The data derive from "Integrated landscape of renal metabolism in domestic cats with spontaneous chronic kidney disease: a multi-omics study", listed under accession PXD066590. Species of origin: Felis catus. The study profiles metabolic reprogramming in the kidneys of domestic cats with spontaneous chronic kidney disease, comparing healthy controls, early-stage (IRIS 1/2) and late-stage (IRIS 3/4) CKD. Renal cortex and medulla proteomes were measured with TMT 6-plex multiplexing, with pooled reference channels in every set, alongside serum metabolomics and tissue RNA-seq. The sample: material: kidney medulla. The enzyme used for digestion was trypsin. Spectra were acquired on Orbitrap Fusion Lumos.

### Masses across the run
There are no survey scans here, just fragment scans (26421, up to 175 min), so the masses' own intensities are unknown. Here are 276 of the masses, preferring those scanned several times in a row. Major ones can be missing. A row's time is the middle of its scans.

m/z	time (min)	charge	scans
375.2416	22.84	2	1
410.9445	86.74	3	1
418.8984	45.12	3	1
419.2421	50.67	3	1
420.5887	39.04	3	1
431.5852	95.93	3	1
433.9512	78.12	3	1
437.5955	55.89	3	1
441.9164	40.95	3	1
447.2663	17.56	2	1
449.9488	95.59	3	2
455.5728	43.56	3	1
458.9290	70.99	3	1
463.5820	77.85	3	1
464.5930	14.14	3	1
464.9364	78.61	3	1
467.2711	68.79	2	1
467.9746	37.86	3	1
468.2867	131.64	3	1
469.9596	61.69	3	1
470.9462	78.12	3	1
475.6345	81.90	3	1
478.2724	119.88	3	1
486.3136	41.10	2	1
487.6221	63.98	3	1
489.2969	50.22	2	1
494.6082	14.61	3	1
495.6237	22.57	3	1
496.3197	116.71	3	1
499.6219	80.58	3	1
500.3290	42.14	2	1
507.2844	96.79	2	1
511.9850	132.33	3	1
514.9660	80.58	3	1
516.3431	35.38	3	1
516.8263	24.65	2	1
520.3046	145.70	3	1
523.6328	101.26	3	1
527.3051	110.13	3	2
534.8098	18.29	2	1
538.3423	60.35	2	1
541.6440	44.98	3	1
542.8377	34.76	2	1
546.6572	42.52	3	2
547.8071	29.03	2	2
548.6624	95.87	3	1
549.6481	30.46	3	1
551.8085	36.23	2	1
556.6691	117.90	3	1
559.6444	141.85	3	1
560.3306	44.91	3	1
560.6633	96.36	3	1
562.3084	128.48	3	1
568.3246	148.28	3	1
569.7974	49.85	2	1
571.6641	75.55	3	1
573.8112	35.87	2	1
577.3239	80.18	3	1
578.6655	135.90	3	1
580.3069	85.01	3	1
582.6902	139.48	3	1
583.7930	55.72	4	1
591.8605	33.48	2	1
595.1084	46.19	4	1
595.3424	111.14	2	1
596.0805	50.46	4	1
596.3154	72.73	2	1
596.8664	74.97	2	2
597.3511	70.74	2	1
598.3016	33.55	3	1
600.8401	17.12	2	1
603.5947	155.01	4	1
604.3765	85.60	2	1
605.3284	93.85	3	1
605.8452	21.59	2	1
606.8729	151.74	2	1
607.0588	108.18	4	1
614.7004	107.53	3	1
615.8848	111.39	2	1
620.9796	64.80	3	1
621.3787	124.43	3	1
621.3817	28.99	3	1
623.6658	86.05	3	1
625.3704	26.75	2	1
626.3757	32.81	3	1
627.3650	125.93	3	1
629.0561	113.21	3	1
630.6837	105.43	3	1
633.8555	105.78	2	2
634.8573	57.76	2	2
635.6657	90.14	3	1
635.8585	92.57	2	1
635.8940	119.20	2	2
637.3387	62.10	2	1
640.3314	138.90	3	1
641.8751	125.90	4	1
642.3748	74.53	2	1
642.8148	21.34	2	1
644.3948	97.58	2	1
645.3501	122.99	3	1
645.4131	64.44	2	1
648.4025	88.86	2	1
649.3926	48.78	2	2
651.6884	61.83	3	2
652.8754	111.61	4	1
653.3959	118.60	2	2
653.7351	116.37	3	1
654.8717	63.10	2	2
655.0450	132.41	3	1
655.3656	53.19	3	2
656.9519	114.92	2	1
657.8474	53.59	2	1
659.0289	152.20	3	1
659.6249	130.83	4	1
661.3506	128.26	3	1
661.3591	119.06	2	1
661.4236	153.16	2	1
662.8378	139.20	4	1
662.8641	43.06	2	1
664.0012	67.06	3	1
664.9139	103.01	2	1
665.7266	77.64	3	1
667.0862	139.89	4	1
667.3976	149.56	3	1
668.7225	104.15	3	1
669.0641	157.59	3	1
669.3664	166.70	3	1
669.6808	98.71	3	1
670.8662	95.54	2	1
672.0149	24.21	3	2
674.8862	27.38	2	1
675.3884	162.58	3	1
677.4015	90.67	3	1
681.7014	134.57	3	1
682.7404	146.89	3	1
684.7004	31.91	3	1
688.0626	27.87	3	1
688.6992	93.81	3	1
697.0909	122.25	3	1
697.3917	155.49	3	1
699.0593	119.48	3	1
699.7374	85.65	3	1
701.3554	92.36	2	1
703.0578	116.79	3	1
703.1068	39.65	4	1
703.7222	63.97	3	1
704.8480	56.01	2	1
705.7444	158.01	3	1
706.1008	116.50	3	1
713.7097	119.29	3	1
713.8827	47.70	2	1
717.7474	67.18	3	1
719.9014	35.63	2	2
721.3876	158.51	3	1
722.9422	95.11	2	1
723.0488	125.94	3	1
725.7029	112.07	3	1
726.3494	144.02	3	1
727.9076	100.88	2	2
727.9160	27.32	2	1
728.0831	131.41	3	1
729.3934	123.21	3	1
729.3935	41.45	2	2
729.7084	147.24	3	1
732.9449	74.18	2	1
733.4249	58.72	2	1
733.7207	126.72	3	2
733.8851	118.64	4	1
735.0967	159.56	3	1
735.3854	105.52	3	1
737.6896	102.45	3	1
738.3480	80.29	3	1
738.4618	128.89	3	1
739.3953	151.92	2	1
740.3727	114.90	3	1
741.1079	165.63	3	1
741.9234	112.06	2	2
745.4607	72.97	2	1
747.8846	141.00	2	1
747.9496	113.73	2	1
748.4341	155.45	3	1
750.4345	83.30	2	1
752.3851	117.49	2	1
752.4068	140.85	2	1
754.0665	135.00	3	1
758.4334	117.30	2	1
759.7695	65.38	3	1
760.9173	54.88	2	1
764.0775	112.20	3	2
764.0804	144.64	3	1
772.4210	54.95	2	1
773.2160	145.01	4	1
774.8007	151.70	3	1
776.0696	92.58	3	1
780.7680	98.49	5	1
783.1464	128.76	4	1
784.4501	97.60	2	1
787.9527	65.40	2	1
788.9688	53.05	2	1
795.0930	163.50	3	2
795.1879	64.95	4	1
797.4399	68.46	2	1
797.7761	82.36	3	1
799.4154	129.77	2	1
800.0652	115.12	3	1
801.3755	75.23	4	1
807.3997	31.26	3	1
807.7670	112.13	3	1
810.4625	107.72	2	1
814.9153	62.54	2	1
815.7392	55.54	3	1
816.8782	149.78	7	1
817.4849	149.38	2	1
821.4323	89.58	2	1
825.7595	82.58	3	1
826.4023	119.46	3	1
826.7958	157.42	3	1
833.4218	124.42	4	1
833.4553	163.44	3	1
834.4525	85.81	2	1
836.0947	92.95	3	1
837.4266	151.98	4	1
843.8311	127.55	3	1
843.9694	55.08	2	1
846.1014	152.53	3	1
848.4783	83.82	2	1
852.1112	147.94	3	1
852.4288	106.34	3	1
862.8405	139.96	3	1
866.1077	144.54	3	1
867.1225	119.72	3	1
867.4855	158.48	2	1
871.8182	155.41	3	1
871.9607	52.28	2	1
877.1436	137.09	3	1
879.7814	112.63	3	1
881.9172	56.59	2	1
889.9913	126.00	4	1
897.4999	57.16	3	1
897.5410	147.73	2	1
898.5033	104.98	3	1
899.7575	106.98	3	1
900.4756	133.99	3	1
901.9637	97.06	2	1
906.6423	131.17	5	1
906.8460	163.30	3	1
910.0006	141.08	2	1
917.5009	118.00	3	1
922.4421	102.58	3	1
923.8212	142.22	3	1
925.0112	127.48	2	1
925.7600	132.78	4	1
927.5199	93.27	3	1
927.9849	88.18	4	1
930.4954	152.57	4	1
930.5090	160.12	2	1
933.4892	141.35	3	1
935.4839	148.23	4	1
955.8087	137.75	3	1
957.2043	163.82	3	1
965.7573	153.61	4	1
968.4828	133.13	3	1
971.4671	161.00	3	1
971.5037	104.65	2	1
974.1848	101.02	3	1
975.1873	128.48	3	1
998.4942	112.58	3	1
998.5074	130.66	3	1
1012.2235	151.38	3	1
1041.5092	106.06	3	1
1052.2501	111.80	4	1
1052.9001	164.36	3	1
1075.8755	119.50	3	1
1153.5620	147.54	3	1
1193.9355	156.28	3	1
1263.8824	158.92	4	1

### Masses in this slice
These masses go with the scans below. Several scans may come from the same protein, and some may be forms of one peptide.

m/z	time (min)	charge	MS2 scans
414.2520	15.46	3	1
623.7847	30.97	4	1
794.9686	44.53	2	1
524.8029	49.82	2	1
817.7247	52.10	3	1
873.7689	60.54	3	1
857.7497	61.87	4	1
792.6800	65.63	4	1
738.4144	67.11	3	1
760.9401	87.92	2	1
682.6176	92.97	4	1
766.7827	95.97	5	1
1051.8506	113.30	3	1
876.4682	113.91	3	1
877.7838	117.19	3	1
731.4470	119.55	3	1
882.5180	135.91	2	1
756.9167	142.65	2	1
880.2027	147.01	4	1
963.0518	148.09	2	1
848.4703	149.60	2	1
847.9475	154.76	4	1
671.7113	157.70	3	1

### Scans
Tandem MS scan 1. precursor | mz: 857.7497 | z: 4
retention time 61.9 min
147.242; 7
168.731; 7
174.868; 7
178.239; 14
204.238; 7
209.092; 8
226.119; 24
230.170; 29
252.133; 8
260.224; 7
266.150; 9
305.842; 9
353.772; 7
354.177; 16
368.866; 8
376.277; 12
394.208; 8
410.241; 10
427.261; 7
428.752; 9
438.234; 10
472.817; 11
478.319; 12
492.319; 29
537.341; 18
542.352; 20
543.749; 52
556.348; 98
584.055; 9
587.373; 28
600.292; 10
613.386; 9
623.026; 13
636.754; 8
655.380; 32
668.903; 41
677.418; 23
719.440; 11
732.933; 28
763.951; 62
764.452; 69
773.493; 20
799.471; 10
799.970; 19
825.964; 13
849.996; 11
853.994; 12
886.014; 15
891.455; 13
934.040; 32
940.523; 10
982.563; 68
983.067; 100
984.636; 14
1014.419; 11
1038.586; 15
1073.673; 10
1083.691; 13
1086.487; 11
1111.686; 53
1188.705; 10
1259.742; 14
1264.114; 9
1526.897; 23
Peptide: (+229.16)-DK(+229.16)APLQPQQPPATAPGIADEK(+229.16)PGGK(+229.16), confident, 99%
Protein: 26S proteasome non-ATPase regulatory subunit 2 (PSMD2, A0ABI7YNY0)
Marked peaks: 376.277 is y1 +K(+229.16) | 587.373 is y4 +PGG | 472.817 is y5^2+ +K(+229.16) | 1073.673 is y6 +E | 537.341 is y6^2+ | 1188.705 is y7 +D | 1259.742 is y8 +A | 1526.897 is y11 +PGI | 763.951 is y11^2+ | 799.471 is y12^2+ +A | 849.996 is y13^2+ +T | 934.040 is y15^2+ +PA | 623.026 is y15^3+ | 982.563 is y16^2+ +P | 655.380 is y16^3+ | 773.493 is b3 +(+229.16)-DK(+229.16)A | 492.319 is b5^2+ +PL | 1111.686 is b6 +Q | 556.348 is b6^2+ | 668.903 is b8^2+ +PQ | 732.933 is b9^2+ +Q | 427.261 is b4-17^2+ | 1083.691 is a6 | 226.119 is int(QP) | 266.150 is int(PPA) | 354.177 is int(QPQ) | 394.208 is int(QPPA) | 410.241 is int(APLQ) | 438.234 is int(PPATA) | 230.170 is tag ion | 764.452 is y11^2+ isotope | 983.067 is y16^2+ isotope

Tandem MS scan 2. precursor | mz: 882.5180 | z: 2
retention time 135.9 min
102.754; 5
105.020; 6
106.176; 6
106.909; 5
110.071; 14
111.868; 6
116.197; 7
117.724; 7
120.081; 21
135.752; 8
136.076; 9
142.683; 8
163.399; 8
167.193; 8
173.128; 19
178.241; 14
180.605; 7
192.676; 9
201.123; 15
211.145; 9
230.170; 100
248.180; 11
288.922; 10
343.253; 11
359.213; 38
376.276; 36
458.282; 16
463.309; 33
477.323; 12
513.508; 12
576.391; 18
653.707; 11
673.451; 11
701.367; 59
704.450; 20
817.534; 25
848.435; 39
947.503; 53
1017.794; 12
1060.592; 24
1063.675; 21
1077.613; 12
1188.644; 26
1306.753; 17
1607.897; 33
Peptide: (+229.16)-EVGADFVLQISK(+229.16), confident, 99%
Protein: Sorbitol dehydrogenase (SORD, A0ABI8A7R5)
Marked peaks: 376.276 is y1 +K(+229.16) | 463.309 is y2 +S | 576.391 is y3 +I | 704.450 is y4 +Q | 817.534 is y5 +L | 1063.675 is y7 +FV | 1306.753 is y10 +GAD | 359.213 is b1 +(+229.16)-E | 458.282 is b2 +V | 701.367 is b5 +GAD | 848.435 is b6 +F | 947.503 is b7 +V | 1060.592 is b8 +L | 1188.644 is b9 +Q | 173.128 is int(IS-28) | 201.123 is int(IS) | 120.081 is imm. F | 230.170 is tag ion

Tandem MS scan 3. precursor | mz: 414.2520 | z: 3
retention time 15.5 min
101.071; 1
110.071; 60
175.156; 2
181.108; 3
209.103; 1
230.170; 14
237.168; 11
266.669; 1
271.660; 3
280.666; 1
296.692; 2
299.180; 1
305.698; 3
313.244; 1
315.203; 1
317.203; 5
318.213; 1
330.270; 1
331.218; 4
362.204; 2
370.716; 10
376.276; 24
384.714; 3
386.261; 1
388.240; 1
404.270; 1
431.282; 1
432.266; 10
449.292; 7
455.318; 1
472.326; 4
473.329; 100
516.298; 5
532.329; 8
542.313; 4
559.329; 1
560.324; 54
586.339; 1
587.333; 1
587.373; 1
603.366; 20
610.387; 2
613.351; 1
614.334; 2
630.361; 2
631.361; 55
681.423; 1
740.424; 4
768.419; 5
Peptide: (+229.16)-TTQAHPK(+229.16), confident, 99%
Protein: Hydroxysteroid dehydrogenase-like protein 2 (HSDL2, A0ABI7WY11)
Marked peaks: 376.276 is y1 +K(+229.16) | 473.329 is y2 +P | 237.168 is y2^2+ | 610.387 is y3 +H | 305.698 is y3^2+ | 681.423 is y4 +A | 331.218 is b1 +(+229.16)-T | 432.266 is b2 +T | 560.324 is b3 +Q | 631.361 is b4 +A | 768.419 is b5 +H | 384.714 is b5^2+ | 455.318 is y2-18 | 542.313 is b3-18 | 613.351 is b4-18 | 614.334 is b4-17 | 404.270 is a2 | 532.329 is a3 | 603.366 is a4 | 740.424 is a5 | 181.108 is int(AH-28) | 209.103 is int(AH) | 101.071 is imm. Q | 110.071 is imm. H | 230.170 is tag ion

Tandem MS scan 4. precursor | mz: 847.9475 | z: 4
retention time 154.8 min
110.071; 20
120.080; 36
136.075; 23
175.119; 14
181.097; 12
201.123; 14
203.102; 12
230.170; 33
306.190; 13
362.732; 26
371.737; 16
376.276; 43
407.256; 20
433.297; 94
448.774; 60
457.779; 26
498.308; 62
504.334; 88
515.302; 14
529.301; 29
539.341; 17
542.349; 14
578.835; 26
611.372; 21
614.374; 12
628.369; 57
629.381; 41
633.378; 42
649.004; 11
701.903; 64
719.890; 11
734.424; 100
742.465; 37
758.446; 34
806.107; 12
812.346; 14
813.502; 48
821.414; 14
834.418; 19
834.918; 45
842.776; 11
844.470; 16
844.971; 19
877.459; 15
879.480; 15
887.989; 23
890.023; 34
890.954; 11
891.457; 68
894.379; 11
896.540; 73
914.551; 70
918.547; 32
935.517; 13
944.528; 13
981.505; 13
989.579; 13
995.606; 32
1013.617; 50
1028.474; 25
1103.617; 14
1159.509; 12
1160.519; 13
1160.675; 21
Peptide: (+229.16)-ALQSLATVFSSSGYQGETDLNAAITEAGK(+229.16) with an M+1 precursor, confident, 98%
Protein: Sorting nexin (SNX9, A0ABI7XMS9)
Marked peaks: 376.276 is y1 +K(+229.16) | 433.297 is y2 +G | 504.334 is y3 +A | 633.378 is y4 +E | 734.424 is y5 +T | 918.547 is y7 +AI | 989.579 is y8 +A | 1103.617 is y9 +N | 542.349 is b3 +(+229.16)-ALQ | 629.381 is b4 +S | 742.465 is b5 +L | 813.502 is b6 +A | 914.551 is b7 +T | 1013.617 is b8 +V | 611.372 is b4-18 | 896.540 is b7-18 | 995.606 is b8-18 | 201.123 is int(SL) | 120.080 is imm. F | 136.075 is imm. Y | 230.170 is tag ion

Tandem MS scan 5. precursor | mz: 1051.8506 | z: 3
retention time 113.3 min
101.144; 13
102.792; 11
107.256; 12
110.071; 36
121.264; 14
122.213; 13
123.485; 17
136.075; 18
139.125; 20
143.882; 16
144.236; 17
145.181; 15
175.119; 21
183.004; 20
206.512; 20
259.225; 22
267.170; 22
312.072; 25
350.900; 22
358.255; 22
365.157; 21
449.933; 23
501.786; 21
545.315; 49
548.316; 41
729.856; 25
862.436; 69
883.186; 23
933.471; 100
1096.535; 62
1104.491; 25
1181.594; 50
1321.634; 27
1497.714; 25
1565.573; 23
Peptide: (+229.16)-SLDSTEAYPQHAQSLDGTMGSSIPLYR, probable, 90%
Protein: Sorbin and SH3 domain containing 2 (SORBS2, A0ABI7X4B2)
Marked peaks: 175.119 is y1 +R | 548.316 is y4 +PLY | 1181.594 is y11 | 545.315 is b3 +(+229.16)-SLD | 862.436 is b6 +STE | 933.471 is b7 +A | 1096.535 is b8 +Y | 1321.634 is b10 +PQ | 729.856 is b11^2+ +H | 110.071 is imm. H | 136.075 is imm. Y

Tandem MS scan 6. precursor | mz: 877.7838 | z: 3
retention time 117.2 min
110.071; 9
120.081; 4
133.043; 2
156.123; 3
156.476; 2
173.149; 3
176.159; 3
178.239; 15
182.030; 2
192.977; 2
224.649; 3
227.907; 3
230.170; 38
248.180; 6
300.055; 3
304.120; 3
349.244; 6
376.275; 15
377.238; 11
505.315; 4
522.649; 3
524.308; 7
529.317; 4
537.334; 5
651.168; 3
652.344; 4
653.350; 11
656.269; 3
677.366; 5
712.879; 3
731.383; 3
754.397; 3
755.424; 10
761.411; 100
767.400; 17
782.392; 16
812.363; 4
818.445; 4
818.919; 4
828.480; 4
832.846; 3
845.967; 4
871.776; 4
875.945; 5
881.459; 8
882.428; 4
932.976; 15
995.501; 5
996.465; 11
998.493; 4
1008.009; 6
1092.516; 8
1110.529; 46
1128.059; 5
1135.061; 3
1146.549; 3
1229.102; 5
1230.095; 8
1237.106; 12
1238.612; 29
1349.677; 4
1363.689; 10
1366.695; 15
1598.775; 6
Peptide: (+229.16)-FFEEVNDPAK(+229.16)NDMMEK(+229.16), confident, 99%
Protein: Very long-chain specific acyl-CoA dehydrogenase, mitochondrial (ACADVL, A0ABI7XMS7)
Marked peaks: 376.275 is y1 +K(+229.16) | 505.315 is y2 +E | 767.400 is y4 +MM | 882.428 is y5 +D | 996.465 is y6 +N | 677.366 is y7^2+ +K(+229.16) | 712.879 is y8^2+ +A | 761.411 is y9^2+ +P | 818.919 is y10^2+ +D | 875.945 is y11^2+ +N | 1128.059 is y15^2+ | 377.238 is b1 +(+229.16)-F | 524.308 is b2 +F | 653.350 is b3 +E | 782.392 is b4 +E | 881.459 is b5 +V | 995.501 is b6 +N | 1110.529 is b7 +D | 818.445 is b10^2+ +PAK(+229.16) | 932.976 is b12^2+ +ND | 998.493 is b13^2+ +M | 1092.516 is b7-18 | 349.244 is a1 | 754.397 is a4 | 871.776 is prec-18^3+ | 755.424 is int(PAK(+229.16)ND) | 120.081 is imm. F | 230.170 is tag ion

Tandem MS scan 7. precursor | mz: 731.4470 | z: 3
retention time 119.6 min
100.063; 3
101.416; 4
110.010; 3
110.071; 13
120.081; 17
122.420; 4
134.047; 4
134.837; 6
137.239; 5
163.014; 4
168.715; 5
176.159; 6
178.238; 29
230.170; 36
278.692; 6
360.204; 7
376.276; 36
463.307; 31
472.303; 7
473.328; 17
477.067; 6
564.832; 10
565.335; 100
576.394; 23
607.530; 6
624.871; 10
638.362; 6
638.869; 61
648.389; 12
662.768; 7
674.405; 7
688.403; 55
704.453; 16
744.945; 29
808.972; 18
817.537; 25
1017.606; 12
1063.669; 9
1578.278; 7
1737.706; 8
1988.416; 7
Compared with scan 2, the neutral mass is about 428.30 Da heavier. Shared peaks include scan 2's y1, y2, y3, y4, y5 and y7.
Peptide: (+229.16)-AK(+229.16)EVGADFVLQISK(+229.16), confident, 99%
Protein: Sorbitol dehydrogenase (SORD, A0ABI8A7R5)
Marked peaks: 376.276 is y1 +K(+229.16) | 463.307 is y2 +S | 576.394 is y3 +I | 704.453 is y4 +Q | 817.537 is y5 +L | 1063.669 is y7 +FV | 472.303 is b5^2+ | 565.335 is b7^2+ +AD | 638.869 is b8^2+ +F | 688.403 is b9^2+ +V | 744.945 is b10^2+ +L | 808.972 is b11^2+ +Q | 120.081 is imm. F | 230.170 is tag ion

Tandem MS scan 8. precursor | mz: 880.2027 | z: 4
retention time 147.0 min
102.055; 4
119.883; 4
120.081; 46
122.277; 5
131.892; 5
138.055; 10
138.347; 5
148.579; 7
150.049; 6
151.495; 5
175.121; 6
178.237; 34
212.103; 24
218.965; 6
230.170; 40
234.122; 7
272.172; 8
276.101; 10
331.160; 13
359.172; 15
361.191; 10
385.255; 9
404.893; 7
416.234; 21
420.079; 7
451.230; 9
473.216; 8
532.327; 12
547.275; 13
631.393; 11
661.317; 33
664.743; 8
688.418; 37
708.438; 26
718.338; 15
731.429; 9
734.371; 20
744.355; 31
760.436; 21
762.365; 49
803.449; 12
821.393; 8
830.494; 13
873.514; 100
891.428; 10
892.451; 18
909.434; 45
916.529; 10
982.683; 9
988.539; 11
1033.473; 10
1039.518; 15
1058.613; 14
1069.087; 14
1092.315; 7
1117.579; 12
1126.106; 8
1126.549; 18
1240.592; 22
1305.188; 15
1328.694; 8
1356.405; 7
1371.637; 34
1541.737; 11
Peptide: (+229.16)-ADMNTFPNFNFEDPK(+229.16)FEVIDK(+229.16)PQS, confident, 99%
Protein: ATP synthase peripheral stalk subunit F6, mitochondrial (ATP5PF, A0ABI7YEX0)
Marked peaks: 331.160 is y3 +PQS | 688.418 is y4 +K(+229.16) | 803.449 is y5 +D | 916.529 is y6 +I | 873.514 is y11^2+ | 1069.087 is y14^2+ +FED | 1126.106 is y15^2+ +N | 1305.188 is y18^2+ +PNF | 416.234 is b2 +(+229.16)-AD | 547.275 is b3 +M | 661.317 is b4 +N | 762.365 is b5 +T | 909.434 is b6 +F | 744.355 is b5-18 | 891.428 is b6-18 | 734.371 is a5 | 212.103 is int(PN) | 359.172 is int(FPN) | 473.216 is int(PNFN) | 731.429 is int(PK(+229.16)FE) | 830.494 is int(PK(+229.16)FEV) | 102.055 is imm. E | 120.081 is imm. F | 230.170 is tag ion

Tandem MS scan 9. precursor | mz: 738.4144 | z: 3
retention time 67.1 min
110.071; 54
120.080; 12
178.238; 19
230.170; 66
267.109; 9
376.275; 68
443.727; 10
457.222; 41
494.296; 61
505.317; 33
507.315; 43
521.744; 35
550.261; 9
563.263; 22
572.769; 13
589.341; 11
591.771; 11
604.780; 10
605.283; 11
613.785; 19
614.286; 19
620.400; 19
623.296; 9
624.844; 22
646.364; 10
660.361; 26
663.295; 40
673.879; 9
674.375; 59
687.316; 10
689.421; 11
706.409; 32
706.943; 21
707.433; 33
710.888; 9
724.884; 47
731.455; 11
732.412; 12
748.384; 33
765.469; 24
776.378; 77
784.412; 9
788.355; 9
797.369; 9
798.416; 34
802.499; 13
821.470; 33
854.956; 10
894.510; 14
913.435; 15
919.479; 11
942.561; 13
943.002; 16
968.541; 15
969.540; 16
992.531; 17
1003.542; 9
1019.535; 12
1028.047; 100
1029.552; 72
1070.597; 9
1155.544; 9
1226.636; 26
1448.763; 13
Peptide: (+229.16)-VGK(+229.16)EDSSSAEFLEK(+229.16), confident, 99%
Protein: Sorting nexin-1 (SNX1, A0ABI8A4Z1)
Marked peaks: 376.275 is y1 +K(+229.16) | 505.317 is y2 +E | 765.469 is y4 +FL | 894.510 is y5 +E | 1226.636 is y9 | 943.002 is y13^2+ | 494.296 is b5^2+ | 624.844 is b8^2+ +SSS | 660.361 is b9^2+ +A | 1448.763 is b10 +E | 724.884 is b10^2+ | 798.416 is b11^2+ +F | 854.956 is b12^2+ +L | 919.479 is b13^2+ +E | 732.412 is prec-18^3+ | 120.080 is imm. F | 230.170 is tag ion

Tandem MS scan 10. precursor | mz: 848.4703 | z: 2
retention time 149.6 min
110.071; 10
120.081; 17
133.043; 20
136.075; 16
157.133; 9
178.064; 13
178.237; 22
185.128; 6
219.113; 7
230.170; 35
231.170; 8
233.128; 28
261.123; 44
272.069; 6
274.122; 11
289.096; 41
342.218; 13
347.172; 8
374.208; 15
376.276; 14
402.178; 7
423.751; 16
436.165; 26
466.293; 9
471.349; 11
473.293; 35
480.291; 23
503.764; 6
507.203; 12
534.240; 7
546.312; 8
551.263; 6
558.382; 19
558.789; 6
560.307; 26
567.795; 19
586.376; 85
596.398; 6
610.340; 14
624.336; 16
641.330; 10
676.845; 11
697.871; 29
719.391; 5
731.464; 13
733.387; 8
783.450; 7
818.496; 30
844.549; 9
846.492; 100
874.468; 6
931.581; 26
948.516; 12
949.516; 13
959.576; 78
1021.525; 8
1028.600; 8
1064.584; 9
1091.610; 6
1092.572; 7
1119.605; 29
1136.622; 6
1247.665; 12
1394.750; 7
Peptide: DK(+229.16)LPYIC(+57.02)QFAIV, confident, 98%
Protein: C-type lectin domain family 3 member B (CLEC3B, A0ABI8ARZ4)
Marked peaks: 231.170 is y2 +IV | 473.293 is b2 +DK(+229.16) | 586.376 is b3 +L | 846.492 is b5 +PY | 959.576 is b6 +I | 480.291 is b6^2+ | 1119.605 is b7 +C(+57.02) | 560.307 is b7^2+ | 1247.665 is b8 +Q | 624.336 is b8^2+ | 697.871 is b9^2+ +F | 733.387 is b10^2+ +A | 558.382 is a3 | 818.496 is a5 | 931.581 is a6 | 1091.610 is a7 | 157.133 is int(AI-28) | 185.128 is int(AI) | 219.113 is int(FA) | 233.128 is int(PY-28) | 261.123 is int(PY) | 274.122 is int(IC(+57.02)) | 289.096 is int(C(+57.02)Q) | 347.172 is int(QFA) | 374.208 is int(LPY) | 402.178 is int(IC(+57.02)Q) | 436.165 is int(C(+57.02)QF) | 471.349 is int(K(+229.16)L) | 507.203 is int(C(+57.02)QFA) | 534.240 is int(PYIC(+57.02)) | 731.464 is int(K(+229.16)LPY) | 120.081 is imm. F | 133.043 is imm. C(cam) | 136.075 is imm. Y | 230.170 is tag ion

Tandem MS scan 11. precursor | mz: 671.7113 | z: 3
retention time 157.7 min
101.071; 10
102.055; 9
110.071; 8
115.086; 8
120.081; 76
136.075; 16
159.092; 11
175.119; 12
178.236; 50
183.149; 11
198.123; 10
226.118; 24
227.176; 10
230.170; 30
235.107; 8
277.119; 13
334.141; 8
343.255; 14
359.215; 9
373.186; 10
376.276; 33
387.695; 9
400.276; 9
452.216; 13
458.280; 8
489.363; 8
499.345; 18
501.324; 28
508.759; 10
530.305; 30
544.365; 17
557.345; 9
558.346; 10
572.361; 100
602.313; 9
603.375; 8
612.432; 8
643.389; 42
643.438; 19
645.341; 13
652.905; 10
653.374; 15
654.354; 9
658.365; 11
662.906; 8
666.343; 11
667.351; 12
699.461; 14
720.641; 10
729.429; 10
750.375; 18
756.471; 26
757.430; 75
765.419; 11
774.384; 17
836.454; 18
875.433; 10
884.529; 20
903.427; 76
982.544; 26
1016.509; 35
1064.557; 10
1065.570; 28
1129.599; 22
Peptide: (+229.16)-AGASEEELLQIIGAAVGR, confident, 99%
Protein: Radical SAM core domain-containing protein (MOCS1, A0ABI7ZWZ7)
Marked peaks: 175.119 is y1 +R | 530.305 is y6 | 643.389 is y7 +I | 756.471 is y8 +I | 884.529 is y9 +Q | 645.341 is b5 | 774.384 is b6 +E | 903.427 is b7 +E | 1016.509 is b8 +L | 1129.599 is b9 +L | 875.433 is a7 | 101.071 is imm. Q | 102.055 is imm. E | 230.170 is tag ion

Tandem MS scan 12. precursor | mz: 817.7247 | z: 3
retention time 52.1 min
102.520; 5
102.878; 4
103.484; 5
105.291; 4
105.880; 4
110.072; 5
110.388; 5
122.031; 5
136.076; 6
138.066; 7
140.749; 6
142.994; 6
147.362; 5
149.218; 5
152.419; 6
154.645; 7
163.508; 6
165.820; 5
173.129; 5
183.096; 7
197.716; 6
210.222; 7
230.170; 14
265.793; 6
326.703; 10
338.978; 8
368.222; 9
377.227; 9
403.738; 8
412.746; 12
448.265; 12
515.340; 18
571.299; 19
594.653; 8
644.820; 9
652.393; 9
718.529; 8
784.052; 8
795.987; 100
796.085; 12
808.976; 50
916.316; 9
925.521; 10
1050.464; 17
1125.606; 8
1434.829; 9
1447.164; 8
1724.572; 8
Peptide: (+229.16)-TAIHTAAMDM(+15.99)LGGSGIESQC(+57.02)R, probable, 90%
Protein: Hydroxysteroid dehydrogenase-like protein 2 (HSDL2, A0ABI7WY11)
Marked peaks: 1050.464 is y10 | 515.340 is b3 +(+229.16)-TAI | 652.393 is b4 +H | 326.703 is b4^2+ | 377.227 is b5^2+ +T | 412.746 is b6^2+ +A | 448.265 is b7^2+ +A | 571.299 is b9^2+ +MD | 644.820 is b10^2+ +M(+15.99) | 368.222 is b5-18^2+ | 403.738 is b6-18^2+ | 110.072 is imm. H | 230.170 is tag ion

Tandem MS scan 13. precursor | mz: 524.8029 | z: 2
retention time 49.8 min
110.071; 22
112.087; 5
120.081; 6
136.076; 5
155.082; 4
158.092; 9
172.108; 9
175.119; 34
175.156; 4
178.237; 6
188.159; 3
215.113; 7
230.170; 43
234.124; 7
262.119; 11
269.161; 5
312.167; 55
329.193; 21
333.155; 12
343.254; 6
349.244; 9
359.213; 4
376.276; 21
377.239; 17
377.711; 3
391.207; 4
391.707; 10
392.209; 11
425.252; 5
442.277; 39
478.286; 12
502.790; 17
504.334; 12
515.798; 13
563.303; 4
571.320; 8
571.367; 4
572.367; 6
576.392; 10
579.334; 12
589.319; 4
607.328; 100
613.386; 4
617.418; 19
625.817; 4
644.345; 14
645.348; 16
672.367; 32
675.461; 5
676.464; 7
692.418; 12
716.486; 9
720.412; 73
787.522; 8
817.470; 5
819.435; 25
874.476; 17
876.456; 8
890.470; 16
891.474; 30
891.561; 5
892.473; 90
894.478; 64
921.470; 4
Peptide: (+229.16)-FTELPGR, confident, 99%
Protein: NADH dehydrogenase [ubiquinone] 1 alpha subcomplex subunit 10, mitochondrial (NDUFA10, A0ABI7X5N5)
Marked peaks: 175.119 is y1 +R | 329.193 is y3 +PG | 442.277 is y4 +L | 571.320 is y5 +E | 672.367 is y6 +T | 377.239 is b1 +(+229.16)-F | 478.286 is b2 +T | 607.328 is b3 +E | 720.412 is b4 +L | 817.470 is b5 +P | 158.092 is y1-17 | 215.113 is y2-17 | 312.167 is y3-17 | 425.252 is y4-17 | 589.319 is b3-18 | 349.244 is a1 | 579.334 is a3 | 692.418 is a4 | 515.798 is prec-18^2+ | 155.082 is int(PG) | 112.087 is imm. R-17 | 120.081 is imm. F | 230.170 is tag ion

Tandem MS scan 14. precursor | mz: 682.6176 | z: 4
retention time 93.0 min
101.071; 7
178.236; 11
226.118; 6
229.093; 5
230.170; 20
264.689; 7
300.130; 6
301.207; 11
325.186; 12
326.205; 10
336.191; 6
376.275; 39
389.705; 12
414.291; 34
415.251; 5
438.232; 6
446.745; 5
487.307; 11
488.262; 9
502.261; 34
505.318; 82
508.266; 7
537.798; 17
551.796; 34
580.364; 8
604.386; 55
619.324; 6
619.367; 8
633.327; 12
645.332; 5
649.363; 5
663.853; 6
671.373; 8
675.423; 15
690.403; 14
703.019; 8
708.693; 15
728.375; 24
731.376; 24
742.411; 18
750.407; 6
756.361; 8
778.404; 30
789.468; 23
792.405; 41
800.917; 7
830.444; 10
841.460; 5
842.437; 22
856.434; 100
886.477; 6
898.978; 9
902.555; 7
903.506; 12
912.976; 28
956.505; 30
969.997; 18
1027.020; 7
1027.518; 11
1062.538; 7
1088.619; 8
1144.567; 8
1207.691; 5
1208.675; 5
Peptide: (+229.16)-ALPC(+57.02)AVDVRDEQQINNAVEK(+229.16), confident, 99%
Protein: Hydroxysteroid dehydrogenase-like protein 2 (HSDL2, A0ABI7WY11)
Marked peaks: 376.275 is y1 +K(+229.16) | 505.318 is y2 +E | 604.386 is y3 +V | 675.423 is y4 +A | 789.468 is y5 +N | 903.506 is y6 +N | 886.477 is y13^2+ | 301.207 is b1 +(+229.16)-A | 414.291 is b2 +L | 671.373 is b4 +PC(+57.02) | 742.411 is b5 +A | 956.505 is b7 +VD | 663.853 is b10^2+ +VRD | 728.375 is b11^2+ +E | 792.405 is b12^2+ +Q | 856.434 is b13^2+ +Q | 912.976 is b14^2+ +I | 969.997 is b15^2+ +N | 1027.020 is b16^2+ +N | 1062.538 is b17^2+ +A | 487.307 is y2-18 | 229.093 is int(NN) | 300.130 is int(NNA) | 101.071 is imm. Q | 230.170 is tag ion | 1027.518 is b16^2+ isotope

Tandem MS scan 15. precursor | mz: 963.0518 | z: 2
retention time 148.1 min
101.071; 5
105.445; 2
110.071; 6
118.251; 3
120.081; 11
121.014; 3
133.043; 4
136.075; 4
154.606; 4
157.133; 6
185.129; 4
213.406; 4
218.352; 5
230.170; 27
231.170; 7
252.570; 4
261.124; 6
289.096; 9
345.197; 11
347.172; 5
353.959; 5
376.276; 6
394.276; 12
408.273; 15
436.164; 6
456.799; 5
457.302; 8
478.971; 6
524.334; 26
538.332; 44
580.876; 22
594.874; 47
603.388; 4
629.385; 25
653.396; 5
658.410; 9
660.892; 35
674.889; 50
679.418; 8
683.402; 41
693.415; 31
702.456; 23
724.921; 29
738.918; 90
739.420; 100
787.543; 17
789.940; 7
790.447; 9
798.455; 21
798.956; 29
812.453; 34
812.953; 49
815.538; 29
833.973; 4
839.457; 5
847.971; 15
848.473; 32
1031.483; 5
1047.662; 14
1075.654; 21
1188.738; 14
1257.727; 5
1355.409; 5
Against scan 10, this peptide measures about 229.16 Da heavier. Shared peaks include scan 10's y2. Moved by the same mass, divided by the ion's charge: scan 10's b2 to 702.456, b3 to 815.538, b5 to 1075.654, b6 to 1188.738, b6^2+ to 594.874.
Peptide: (+229.16)-DK(+229.16)LPYIC(+57.02)QFAIV, confident, 99%
Protein: C-type lectin domain family 3 member B (CLEC3B, A0ABI8ARZ4)
Marked peaks: 231.170 is y2 +IV | 345.197 is b1 +(+229.16)-D | 702.456 is b2 +K(+229.16) | 815.538 is b3 +L | 1075.654 is b5 +PY | 1188.738 is b6 +I | 594.874 is b6^2+ | 674.889 is b7^2+ +C(+57.02) | 738.918 is b8^2+ +Q | 812.453 is b9^2+ +F | 847.971 is b10^2+ +A | 839.457 is b10-17^2+ | 787.543 is a3 | 1047.662 is a5 | 347.172 is int(QFA) | 436.164 is int(C(+57.02)QF) | 101.071 is imm. Q | 120.081 is imm. F | 133.043 is imm. C(cam) | 136.075 is imm. Y | 230.170 is tag ion | 739.420 is b8^2+ isotope | 812.953 is b9^2+ isotope

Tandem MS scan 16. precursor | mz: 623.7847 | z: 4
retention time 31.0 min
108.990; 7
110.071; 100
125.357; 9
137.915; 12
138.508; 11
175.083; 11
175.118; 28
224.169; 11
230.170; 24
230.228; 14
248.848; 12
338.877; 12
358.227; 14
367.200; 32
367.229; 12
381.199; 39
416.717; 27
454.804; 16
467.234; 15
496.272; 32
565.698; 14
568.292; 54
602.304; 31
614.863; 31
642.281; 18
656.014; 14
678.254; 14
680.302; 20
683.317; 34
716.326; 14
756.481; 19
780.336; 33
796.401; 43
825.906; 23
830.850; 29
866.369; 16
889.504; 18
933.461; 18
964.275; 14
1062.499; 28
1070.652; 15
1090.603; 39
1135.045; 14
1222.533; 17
Peptide: (+229.16)-HEQHAWDHC(+57.02)EHLDYVMR, confident, 99%
Protein: NADH dehydrogenase [ubiquinone] 1 beta subcomplex subunit 7 (NDUFB7, A0ABI8AS26)
Marked peaks: 175.118 is y1 +R | 568.292 is y4 +YVM | 683.317 is y5 +D | 796.401 is y6 +L | 933.461 is y7 +H | 467.234 is y7^2+ | 1062.499 is y8 +E | 1222.533 is y9 +C(+57.02) | 680.302 is y10^2+ +H | 830.850 is y12^2+ +WD | 866.369 is y13^2+ +A | 367.229 is b1 +(+229.16)-H | 496.272 is b2 +E | 381.199 is b4^2+ +QH | 416.717 is b5^2+ +A | 780.336 is b10^2+ | 642.281 is b13^3+ +HLD | 110.071 is imm. H | 230.170 is tag ion

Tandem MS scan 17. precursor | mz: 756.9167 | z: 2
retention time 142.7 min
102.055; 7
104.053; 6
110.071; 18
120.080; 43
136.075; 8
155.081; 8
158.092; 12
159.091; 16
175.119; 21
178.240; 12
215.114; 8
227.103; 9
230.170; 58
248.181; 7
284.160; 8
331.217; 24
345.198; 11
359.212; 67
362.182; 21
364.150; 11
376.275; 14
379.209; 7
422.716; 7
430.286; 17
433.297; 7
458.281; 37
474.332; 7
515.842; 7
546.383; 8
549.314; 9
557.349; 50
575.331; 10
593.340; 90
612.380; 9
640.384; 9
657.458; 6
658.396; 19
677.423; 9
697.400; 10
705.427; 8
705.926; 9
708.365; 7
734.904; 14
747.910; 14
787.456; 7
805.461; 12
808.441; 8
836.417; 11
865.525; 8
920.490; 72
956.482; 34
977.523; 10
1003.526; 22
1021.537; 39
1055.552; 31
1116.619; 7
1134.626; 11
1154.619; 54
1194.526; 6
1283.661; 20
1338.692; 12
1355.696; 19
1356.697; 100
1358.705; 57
Peptide: (+229.16)-EVVTLRC(+57.02)NHR, confident, 98%
Protein: G-protein coupled receptors family 3 profile domain-containing protein (GRM2, A0ABI7ZXV5)
Marked peaks: 175.119 is y1 +R | 956.482 is y7 | 1055.552 is y8 +V | 1154.619 is y9 +V | 359.212 is b1 +(+229.16)-E | 458.281 is b2 +V | 557.349 is b3 +V | 658.396 is b4 +T | 158.092 is y1-17 | 640.384 is b4-18 | 331.217 is a1 | 430.286 is a2 | 747.910 is prec-18^2+ | 102.055 is imm. E | 110.071 is imm. H | 230.170 is tag ion

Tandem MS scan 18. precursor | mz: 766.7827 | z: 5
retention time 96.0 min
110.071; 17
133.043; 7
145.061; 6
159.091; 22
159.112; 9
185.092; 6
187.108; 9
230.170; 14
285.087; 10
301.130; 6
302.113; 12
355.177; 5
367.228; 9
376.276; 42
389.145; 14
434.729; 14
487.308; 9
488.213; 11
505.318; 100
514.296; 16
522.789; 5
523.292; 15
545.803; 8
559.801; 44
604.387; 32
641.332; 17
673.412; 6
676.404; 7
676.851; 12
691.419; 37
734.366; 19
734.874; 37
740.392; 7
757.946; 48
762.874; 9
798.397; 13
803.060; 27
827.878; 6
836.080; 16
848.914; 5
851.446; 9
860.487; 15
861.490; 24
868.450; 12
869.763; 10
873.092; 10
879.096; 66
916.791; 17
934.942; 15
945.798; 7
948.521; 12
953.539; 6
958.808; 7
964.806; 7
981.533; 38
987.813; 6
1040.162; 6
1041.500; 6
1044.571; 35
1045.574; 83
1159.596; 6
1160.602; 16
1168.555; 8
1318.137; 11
Peptide: (+229.16)-HFPEAGIHYADGATGDGRPLDVELSGSC(+57.02)SVEK(+229.16), confident, 99%
Protein: NADH dehydrogenase [ubiquinone] 1 alpha subcomplex subunit 10, mitochondrial (NDUFA10, A0ABI7X5N5)
Marked peaks: 376.276 is y1 +K(+229.16) | 505.318 is y2 +E | 604.387 is y3 +V | 691.419 is y4 +S | 851.446 is y5 +C(+57.02) | 367.228 is b1 +(+229.16)-H | 514.296 is b2 +F | 740.392 is b4 +PE | 868.450 is b6 +AG | 434.729 is b6^2+ | 981.533 is b7 +I | 559.801 is b8^2+ +H | 641.332 is b9^2+ +Y | 676.851 is b10^2+ +A | 734.366 is b11^2+ +D | 762.874 is b12^2+ +G | 798.397 is b13^2+ +A | 848.914 is b14^2+ +T | 934.942 is b16^2+ +GD | 1041.500 is b18^2+ +GR | 803.060 is b21^3+ +PLD | 836.080 is b22^3+ +V | 1318.137 is b23^2+ +E | 879.096 is b23^3+ | 916.791 is b24^3+ +L | 945.798 is b25^3+ +S | 964.806 is b26^3+ +G | 487.308 is y2-18 | 673.412 is y4-18 | 953.539 is a7 | 145.061 is int(SG) | 159.112 is int(SV-28) | 187.108 is int(SV) | 301.130 is int(HY) | 110.071 is imm. H | 133.043 is imm. C(cam) | 230.170 is tag ion

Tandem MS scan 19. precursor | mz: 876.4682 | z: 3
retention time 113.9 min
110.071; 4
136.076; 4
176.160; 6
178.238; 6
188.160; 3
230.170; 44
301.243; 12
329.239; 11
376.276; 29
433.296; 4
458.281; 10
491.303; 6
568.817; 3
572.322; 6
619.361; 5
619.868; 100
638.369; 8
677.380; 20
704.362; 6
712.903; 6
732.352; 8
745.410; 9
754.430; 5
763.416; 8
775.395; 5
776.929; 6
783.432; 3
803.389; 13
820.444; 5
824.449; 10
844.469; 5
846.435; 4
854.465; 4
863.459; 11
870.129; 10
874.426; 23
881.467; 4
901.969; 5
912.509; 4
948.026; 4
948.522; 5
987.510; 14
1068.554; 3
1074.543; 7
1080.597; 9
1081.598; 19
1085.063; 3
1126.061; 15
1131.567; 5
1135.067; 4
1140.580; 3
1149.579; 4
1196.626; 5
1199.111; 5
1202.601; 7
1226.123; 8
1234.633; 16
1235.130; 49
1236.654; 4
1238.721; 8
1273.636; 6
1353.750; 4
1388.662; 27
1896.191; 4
Peptide: (+229.16)-VENC(+57.02)AALSGAAN(+0.98)GK(+229.16)WFDK(+229.16) with an M+1 precursor, probable, 90%
Protein: C-type lectin domain family 3 member B (CLEC3B, A0ABI8ARZ4)
Marked peaks: 376.276 is y1 +K(+229.16) | 491.303 is y2 +D | 638.369 is y3 +F | 824.449 is y4 +W | 1238.721 is y6 +GK(+229.16) | 619.868 is y6^2+ | 1353.750 is y7 +N(+0.98) | 677.380 is y7^2+ | 712.903 is y8^2+ +A | 776.929 is y10^2+ +GA | 820.444 is y11^2+ +S | 912.509 is y13^2+ +AL | 948.026 is y14^2+ +A | 1085.063 is y16^2+ +NC(+57.02) | 1149.579 is y17^2+ +E | 329.239 is b1 +(+229.16)-V | 458.281 is b2 +E | 572.322 is b3 +N | 732.352 is b4 +C(+57.02) | 803.389 is b5 +A | 874.426 is b6 +A | 987.510 is b7 +L | 1074.543 is b8 +S | 1131.567 is b9 +G | 1202.601 is b10 +A | 1273.636 is b11 +A | 1388.662 is b12 +N(+0.98) | 901.969 is b14^2+ +GK(+229.16) | 1068.554 is b16^2+ +WF | 1126.061 is b17^2+ +D | 1140.580 is y17-18^2+ | 301.243 is a1 | 704.362 is a4 | 775.395 is a5 | 846.435 is a6 | 870.129 is prec-18^3+ | 230.170 is tag ion | 948.522 is y14^2+ isotope

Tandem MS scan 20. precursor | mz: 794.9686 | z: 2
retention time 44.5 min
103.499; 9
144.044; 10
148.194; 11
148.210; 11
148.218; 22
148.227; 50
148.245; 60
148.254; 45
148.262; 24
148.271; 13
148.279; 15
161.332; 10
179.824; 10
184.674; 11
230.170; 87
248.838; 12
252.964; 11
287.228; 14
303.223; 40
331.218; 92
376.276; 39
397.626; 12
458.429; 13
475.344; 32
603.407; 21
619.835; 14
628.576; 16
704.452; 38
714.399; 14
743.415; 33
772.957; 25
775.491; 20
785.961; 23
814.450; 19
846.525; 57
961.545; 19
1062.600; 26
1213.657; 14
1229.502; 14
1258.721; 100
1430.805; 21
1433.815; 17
Peptide: (+229.16)-TPVTDAATGAVK(+229.16), confident, 99%
Protein: Very long-chain specific acyl-CoA dehydrogenase, mitochondrial (ACADVL, A0ABI7XMS7)
Marked peaks: 376.276 is y1 +K(+229.16) | 475.344 is y2 +V | 603.407 is y4 +GA | 704.452 is y5 +T | 775.491 is y6 +A | 846.525 is y7 +A | 961.545 is y8 +D | 1062.600 is y9 +T | 1258.721 is y11 +PV | 331.218 is b1 +(+229.16)-T | 743.415 is b5 | 814.450 is b6 +A | 1213.657 is b11 | 303.223 is a1 | 785.961 is prec-18^2+ | 230.170 is tag ion

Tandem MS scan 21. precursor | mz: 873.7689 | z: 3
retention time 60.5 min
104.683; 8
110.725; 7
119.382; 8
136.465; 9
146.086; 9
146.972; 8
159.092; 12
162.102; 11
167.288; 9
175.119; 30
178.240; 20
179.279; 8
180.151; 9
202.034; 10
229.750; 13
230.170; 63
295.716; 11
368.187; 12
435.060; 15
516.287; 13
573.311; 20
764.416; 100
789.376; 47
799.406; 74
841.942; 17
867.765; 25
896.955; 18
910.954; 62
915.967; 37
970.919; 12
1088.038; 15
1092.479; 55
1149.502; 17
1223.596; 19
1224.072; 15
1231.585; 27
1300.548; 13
Peptide: (+229.16)-SGNWDSTDGWGAK(+229.16)PEGAAAQR, probable, 90%
Protein: Sorting nexin (SNX9, A0ABI7XMS9)
Marked peaks: 175.119 is y1 +R | 516.287 is y5 | 573.311 is y6 +G | 799.406 is y8 +PE | 764.416 is y13^2+ | 915.967 is y16^2+ +STD | 789.376 is b5 | 1092.479 is b8 +STD | 1149.502 is b9 +G | 910.954 is b13^2+ | 1088.038 is b17^2+ | 867.765 is prec-18^3+ | 159.092 is imm. W | 230.170 is tag ion

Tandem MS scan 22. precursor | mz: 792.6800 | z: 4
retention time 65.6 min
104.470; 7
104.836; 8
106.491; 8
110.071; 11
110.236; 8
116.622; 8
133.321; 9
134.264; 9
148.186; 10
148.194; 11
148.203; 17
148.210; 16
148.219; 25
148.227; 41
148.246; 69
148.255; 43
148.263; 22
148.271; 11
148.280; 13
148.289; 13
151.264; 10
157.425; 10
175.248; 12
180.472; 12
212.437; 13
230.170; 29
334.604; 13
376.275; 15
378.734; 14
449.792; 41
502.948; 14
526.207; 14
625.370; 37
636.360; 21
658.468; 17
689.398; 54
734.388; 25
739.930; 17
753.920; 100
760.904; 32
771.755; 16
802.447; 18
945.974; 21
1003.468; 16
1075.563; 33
Peptide: (+229.16)-AK(+229.16)PPPGGGEQEPPPPPTPQDVEMK(+229.16), probable, 90%
Protein: PCI domain-containing protein (PSMD3, A0ABI7ZCA6)
Marked peaks: 376.275 is y1 +K(+229.16) | 636.360 is y3 +EM | 1075.563 is y7 | 734.388 is y11^2+ | 658.468 is b2 +(+229.16)-AK(+229.16) | 625.370 is b9^2+ | 689.398 is b10^2+ +Q | 753.920 is b11^2+ +E | 802.447 is b12^2+ +P | 230.170 is tag ion

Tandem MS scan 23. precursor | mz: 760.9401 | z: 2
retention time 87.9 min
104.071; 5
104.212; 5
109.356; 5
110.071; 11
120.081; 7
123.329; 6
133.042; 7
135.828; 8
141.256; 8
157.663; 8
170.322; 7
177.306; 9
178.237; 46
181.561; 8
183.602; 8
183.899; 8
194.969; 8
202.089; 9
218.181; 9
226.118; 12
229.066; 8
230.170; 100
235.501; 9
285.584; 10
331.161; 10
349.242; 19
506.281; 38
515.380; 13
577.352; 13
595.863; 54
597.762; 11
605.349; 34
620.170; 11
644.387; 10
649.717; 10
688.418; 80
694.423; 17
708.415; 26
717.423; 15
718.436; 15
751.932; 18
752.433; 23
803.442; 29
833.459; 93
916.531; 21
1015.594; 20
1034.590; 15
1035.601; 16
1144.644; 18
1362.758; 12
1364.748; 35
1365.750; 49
Relative to scan 8, the neutral mass is about 1996.92 Da lighter. The peaks in common include scan 8's y3, y4, y5 and y6.
Peptide: (+229.16)-FEVIDK(+229.16)PQS, confident, 99%
Protein: ATP synthase peripheral stalk subunit F6, mitochondrial (ATP5PF, A0ABI7YEX0)
Marked peaks: 331.161 is y3 +PQS | 688.418 is y4 +K(+229.16) | 803.442 is y5 +D | 916.531 is y6 +I | 1015.594 is y7 +V | 1144.644 is y8 +E | 506.281 is b2 +(+229.16)-FE | 605.349 is b3 +V | 718.436 is b4 +I | 833.459 is b5 +D | 595.863 is b6^2+ +K(+229.16) | 644.387 is b7^2+ +P | 708.415 is b8^2+ +Q | 349.242 is a1 | 577.352 is a3 | 751.932 is prec-18^2+ | 752.433 is prec-17^2+ | 226.118 is int(PQ) | 120.081 is imm. F | 230.170 is tag ion

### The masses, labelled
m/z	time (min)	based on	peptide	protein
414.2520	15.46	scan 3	(+229.16)-TTQAHPK(+229.16)	HSDL2
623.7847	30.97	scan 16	(+229.16)-HEQHAWDHC(+57.02)EHLDYVMR	NDUFB7
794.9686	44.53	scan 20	(+229.16)-TPVTDAATGAVK(+229.16)	ACADVL
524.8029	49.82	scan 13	(+229.16)-FTELPGR	NDUFA10
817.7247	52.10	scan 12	(+229.16)-TAIHTAAMDM(+15.99)LGGSGIESQC(+57.02)R	HSDL2
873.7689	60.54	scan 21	(+229.16)-SGNWDSTDGWGAK(+229.16)PEGAAAQR	SNX9
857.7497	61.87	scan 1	(+229.16)-DK(+229.16)APLQPQQPPATAPGIADEK(+229.16)PGGK(+229.16)	PSMD2
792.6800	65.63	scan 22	(+229.16)-AK(+229.16)PPPGGGEQEPPPPPTPQDVEMK(+229.16)	PSMD3
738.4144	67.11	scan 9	(+229.16)-VGK(+229.16)EDSSSAEFLEK(+229.16)	SNX1
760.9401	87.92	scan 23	(+229.16)-FEVIDK(+229.16)PQS	ATP5PF
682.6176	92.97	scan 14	(+229.16)-ALPC(+57.02)AVDVRDEQQINNAVEK(+229.16)	HSDL2
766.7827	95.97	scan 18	(+229.16)-HFPEAGIHYADGATGDGRPLDVELSGSC(+57.02)SVEK(+229.16)	NDUFA10
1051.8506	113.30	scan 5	(+229.16)-SLDSTEAYPQHAQSLDGTMGSSIPLYR	SORBS2
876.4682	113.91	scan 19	(+229.16)-VENC(+57.02)AALSGAAN(+0.98)GK(+229.16)WFDK(+229.16) with an M+1 precursor	CLEC3B
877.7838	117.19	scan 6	(+229.16)-FFEEVNDPAK(+229.16)NDMMEK(+229.16)	ACADVL
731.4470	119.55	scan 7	(+229.16)-AK(+229.16)EVGADFVLQISK(+229.16)	SORD
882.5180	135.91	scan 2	(+229.16)-EVGADFVLQISK(+229.16)	SORD
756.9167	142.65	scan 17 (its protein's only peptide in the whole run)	(+229.16)-EVVTLRC(+57.02)NHR	GRM2 (rests on one peptide)
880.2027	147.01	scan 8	(+229.16)-ADMNTFPNFNFEDPK(+229.16)FEVIDK(+229.16)PQS	ATP5PF
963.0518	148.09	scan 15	(+229.16)-DK(+229.16)LPYIC(+57.02)QFAIV	CLEC3B
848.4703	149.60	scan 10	DK(+229.16)LPYIC(+57.02)QFAIV	CLEC3B
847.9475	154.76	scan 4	(+229.16)-ALQSLATVFSSSGYQGETDLNAAITEAGK(+229.16) with an M+1 precursor	SNX9
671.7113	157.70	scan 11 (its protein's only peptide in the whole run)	(+229.16)-AGASEEELLQIIGAAVGR	MOCS1 (rests on one peptide)

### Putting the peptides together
- Scans 2 and 7: 2 peptides of Sorbitol dehydrogenase (SORD, A0ABI8A7R5). These scans cover residues 212-225 of its 356 residues.
- Scans 3, 12 and 14: 3 peptides of Hydroxysteroid dehydrogenase-like protein 2 (HSDL2, A0ABI7WY11). These scans cover residues 43-49, 68-87 and 199-219 of its 418 residues.
- Scans 4 and 21: 2 peptides of Sorting nexin (SNX9, A0ABI7XMS9). These scans cover residues 162-182 and 487-515 of its 662 residues.
- Scans 6 and 20: 2 peptides of Very long-chain specific acyl-CoA dehydrogenase, mitochondrial (ACADVL, A0ABI7XMS7). These scans cover residues 112-127 and 265-276 of its 655 residues.
- Scans 8 and 23: 2 peptides of ATP synthase peripheral stalk subunit F6, mitochondrial (ATP5PF, A0ABI7YEX0). These scans cover residues 98-121 of its 121 residues.
- Scans 10, 15 and 19: 2 peptides of C-type lectin domain family 3 member B (CLEC3B, A0ABI8ARZ4). These scans cover residues 207-224 and 228-239 of its 239 residues.
- Scans 13 and 18: 2 peptides of NADH dehydrogenase [ubiquinone] 1 alpha subcomplex subunit 10, mitochondrial (NDUFA10, A0ABI7X5N5). These scans cover residues 85-116 and 431-437 of its 455 residues.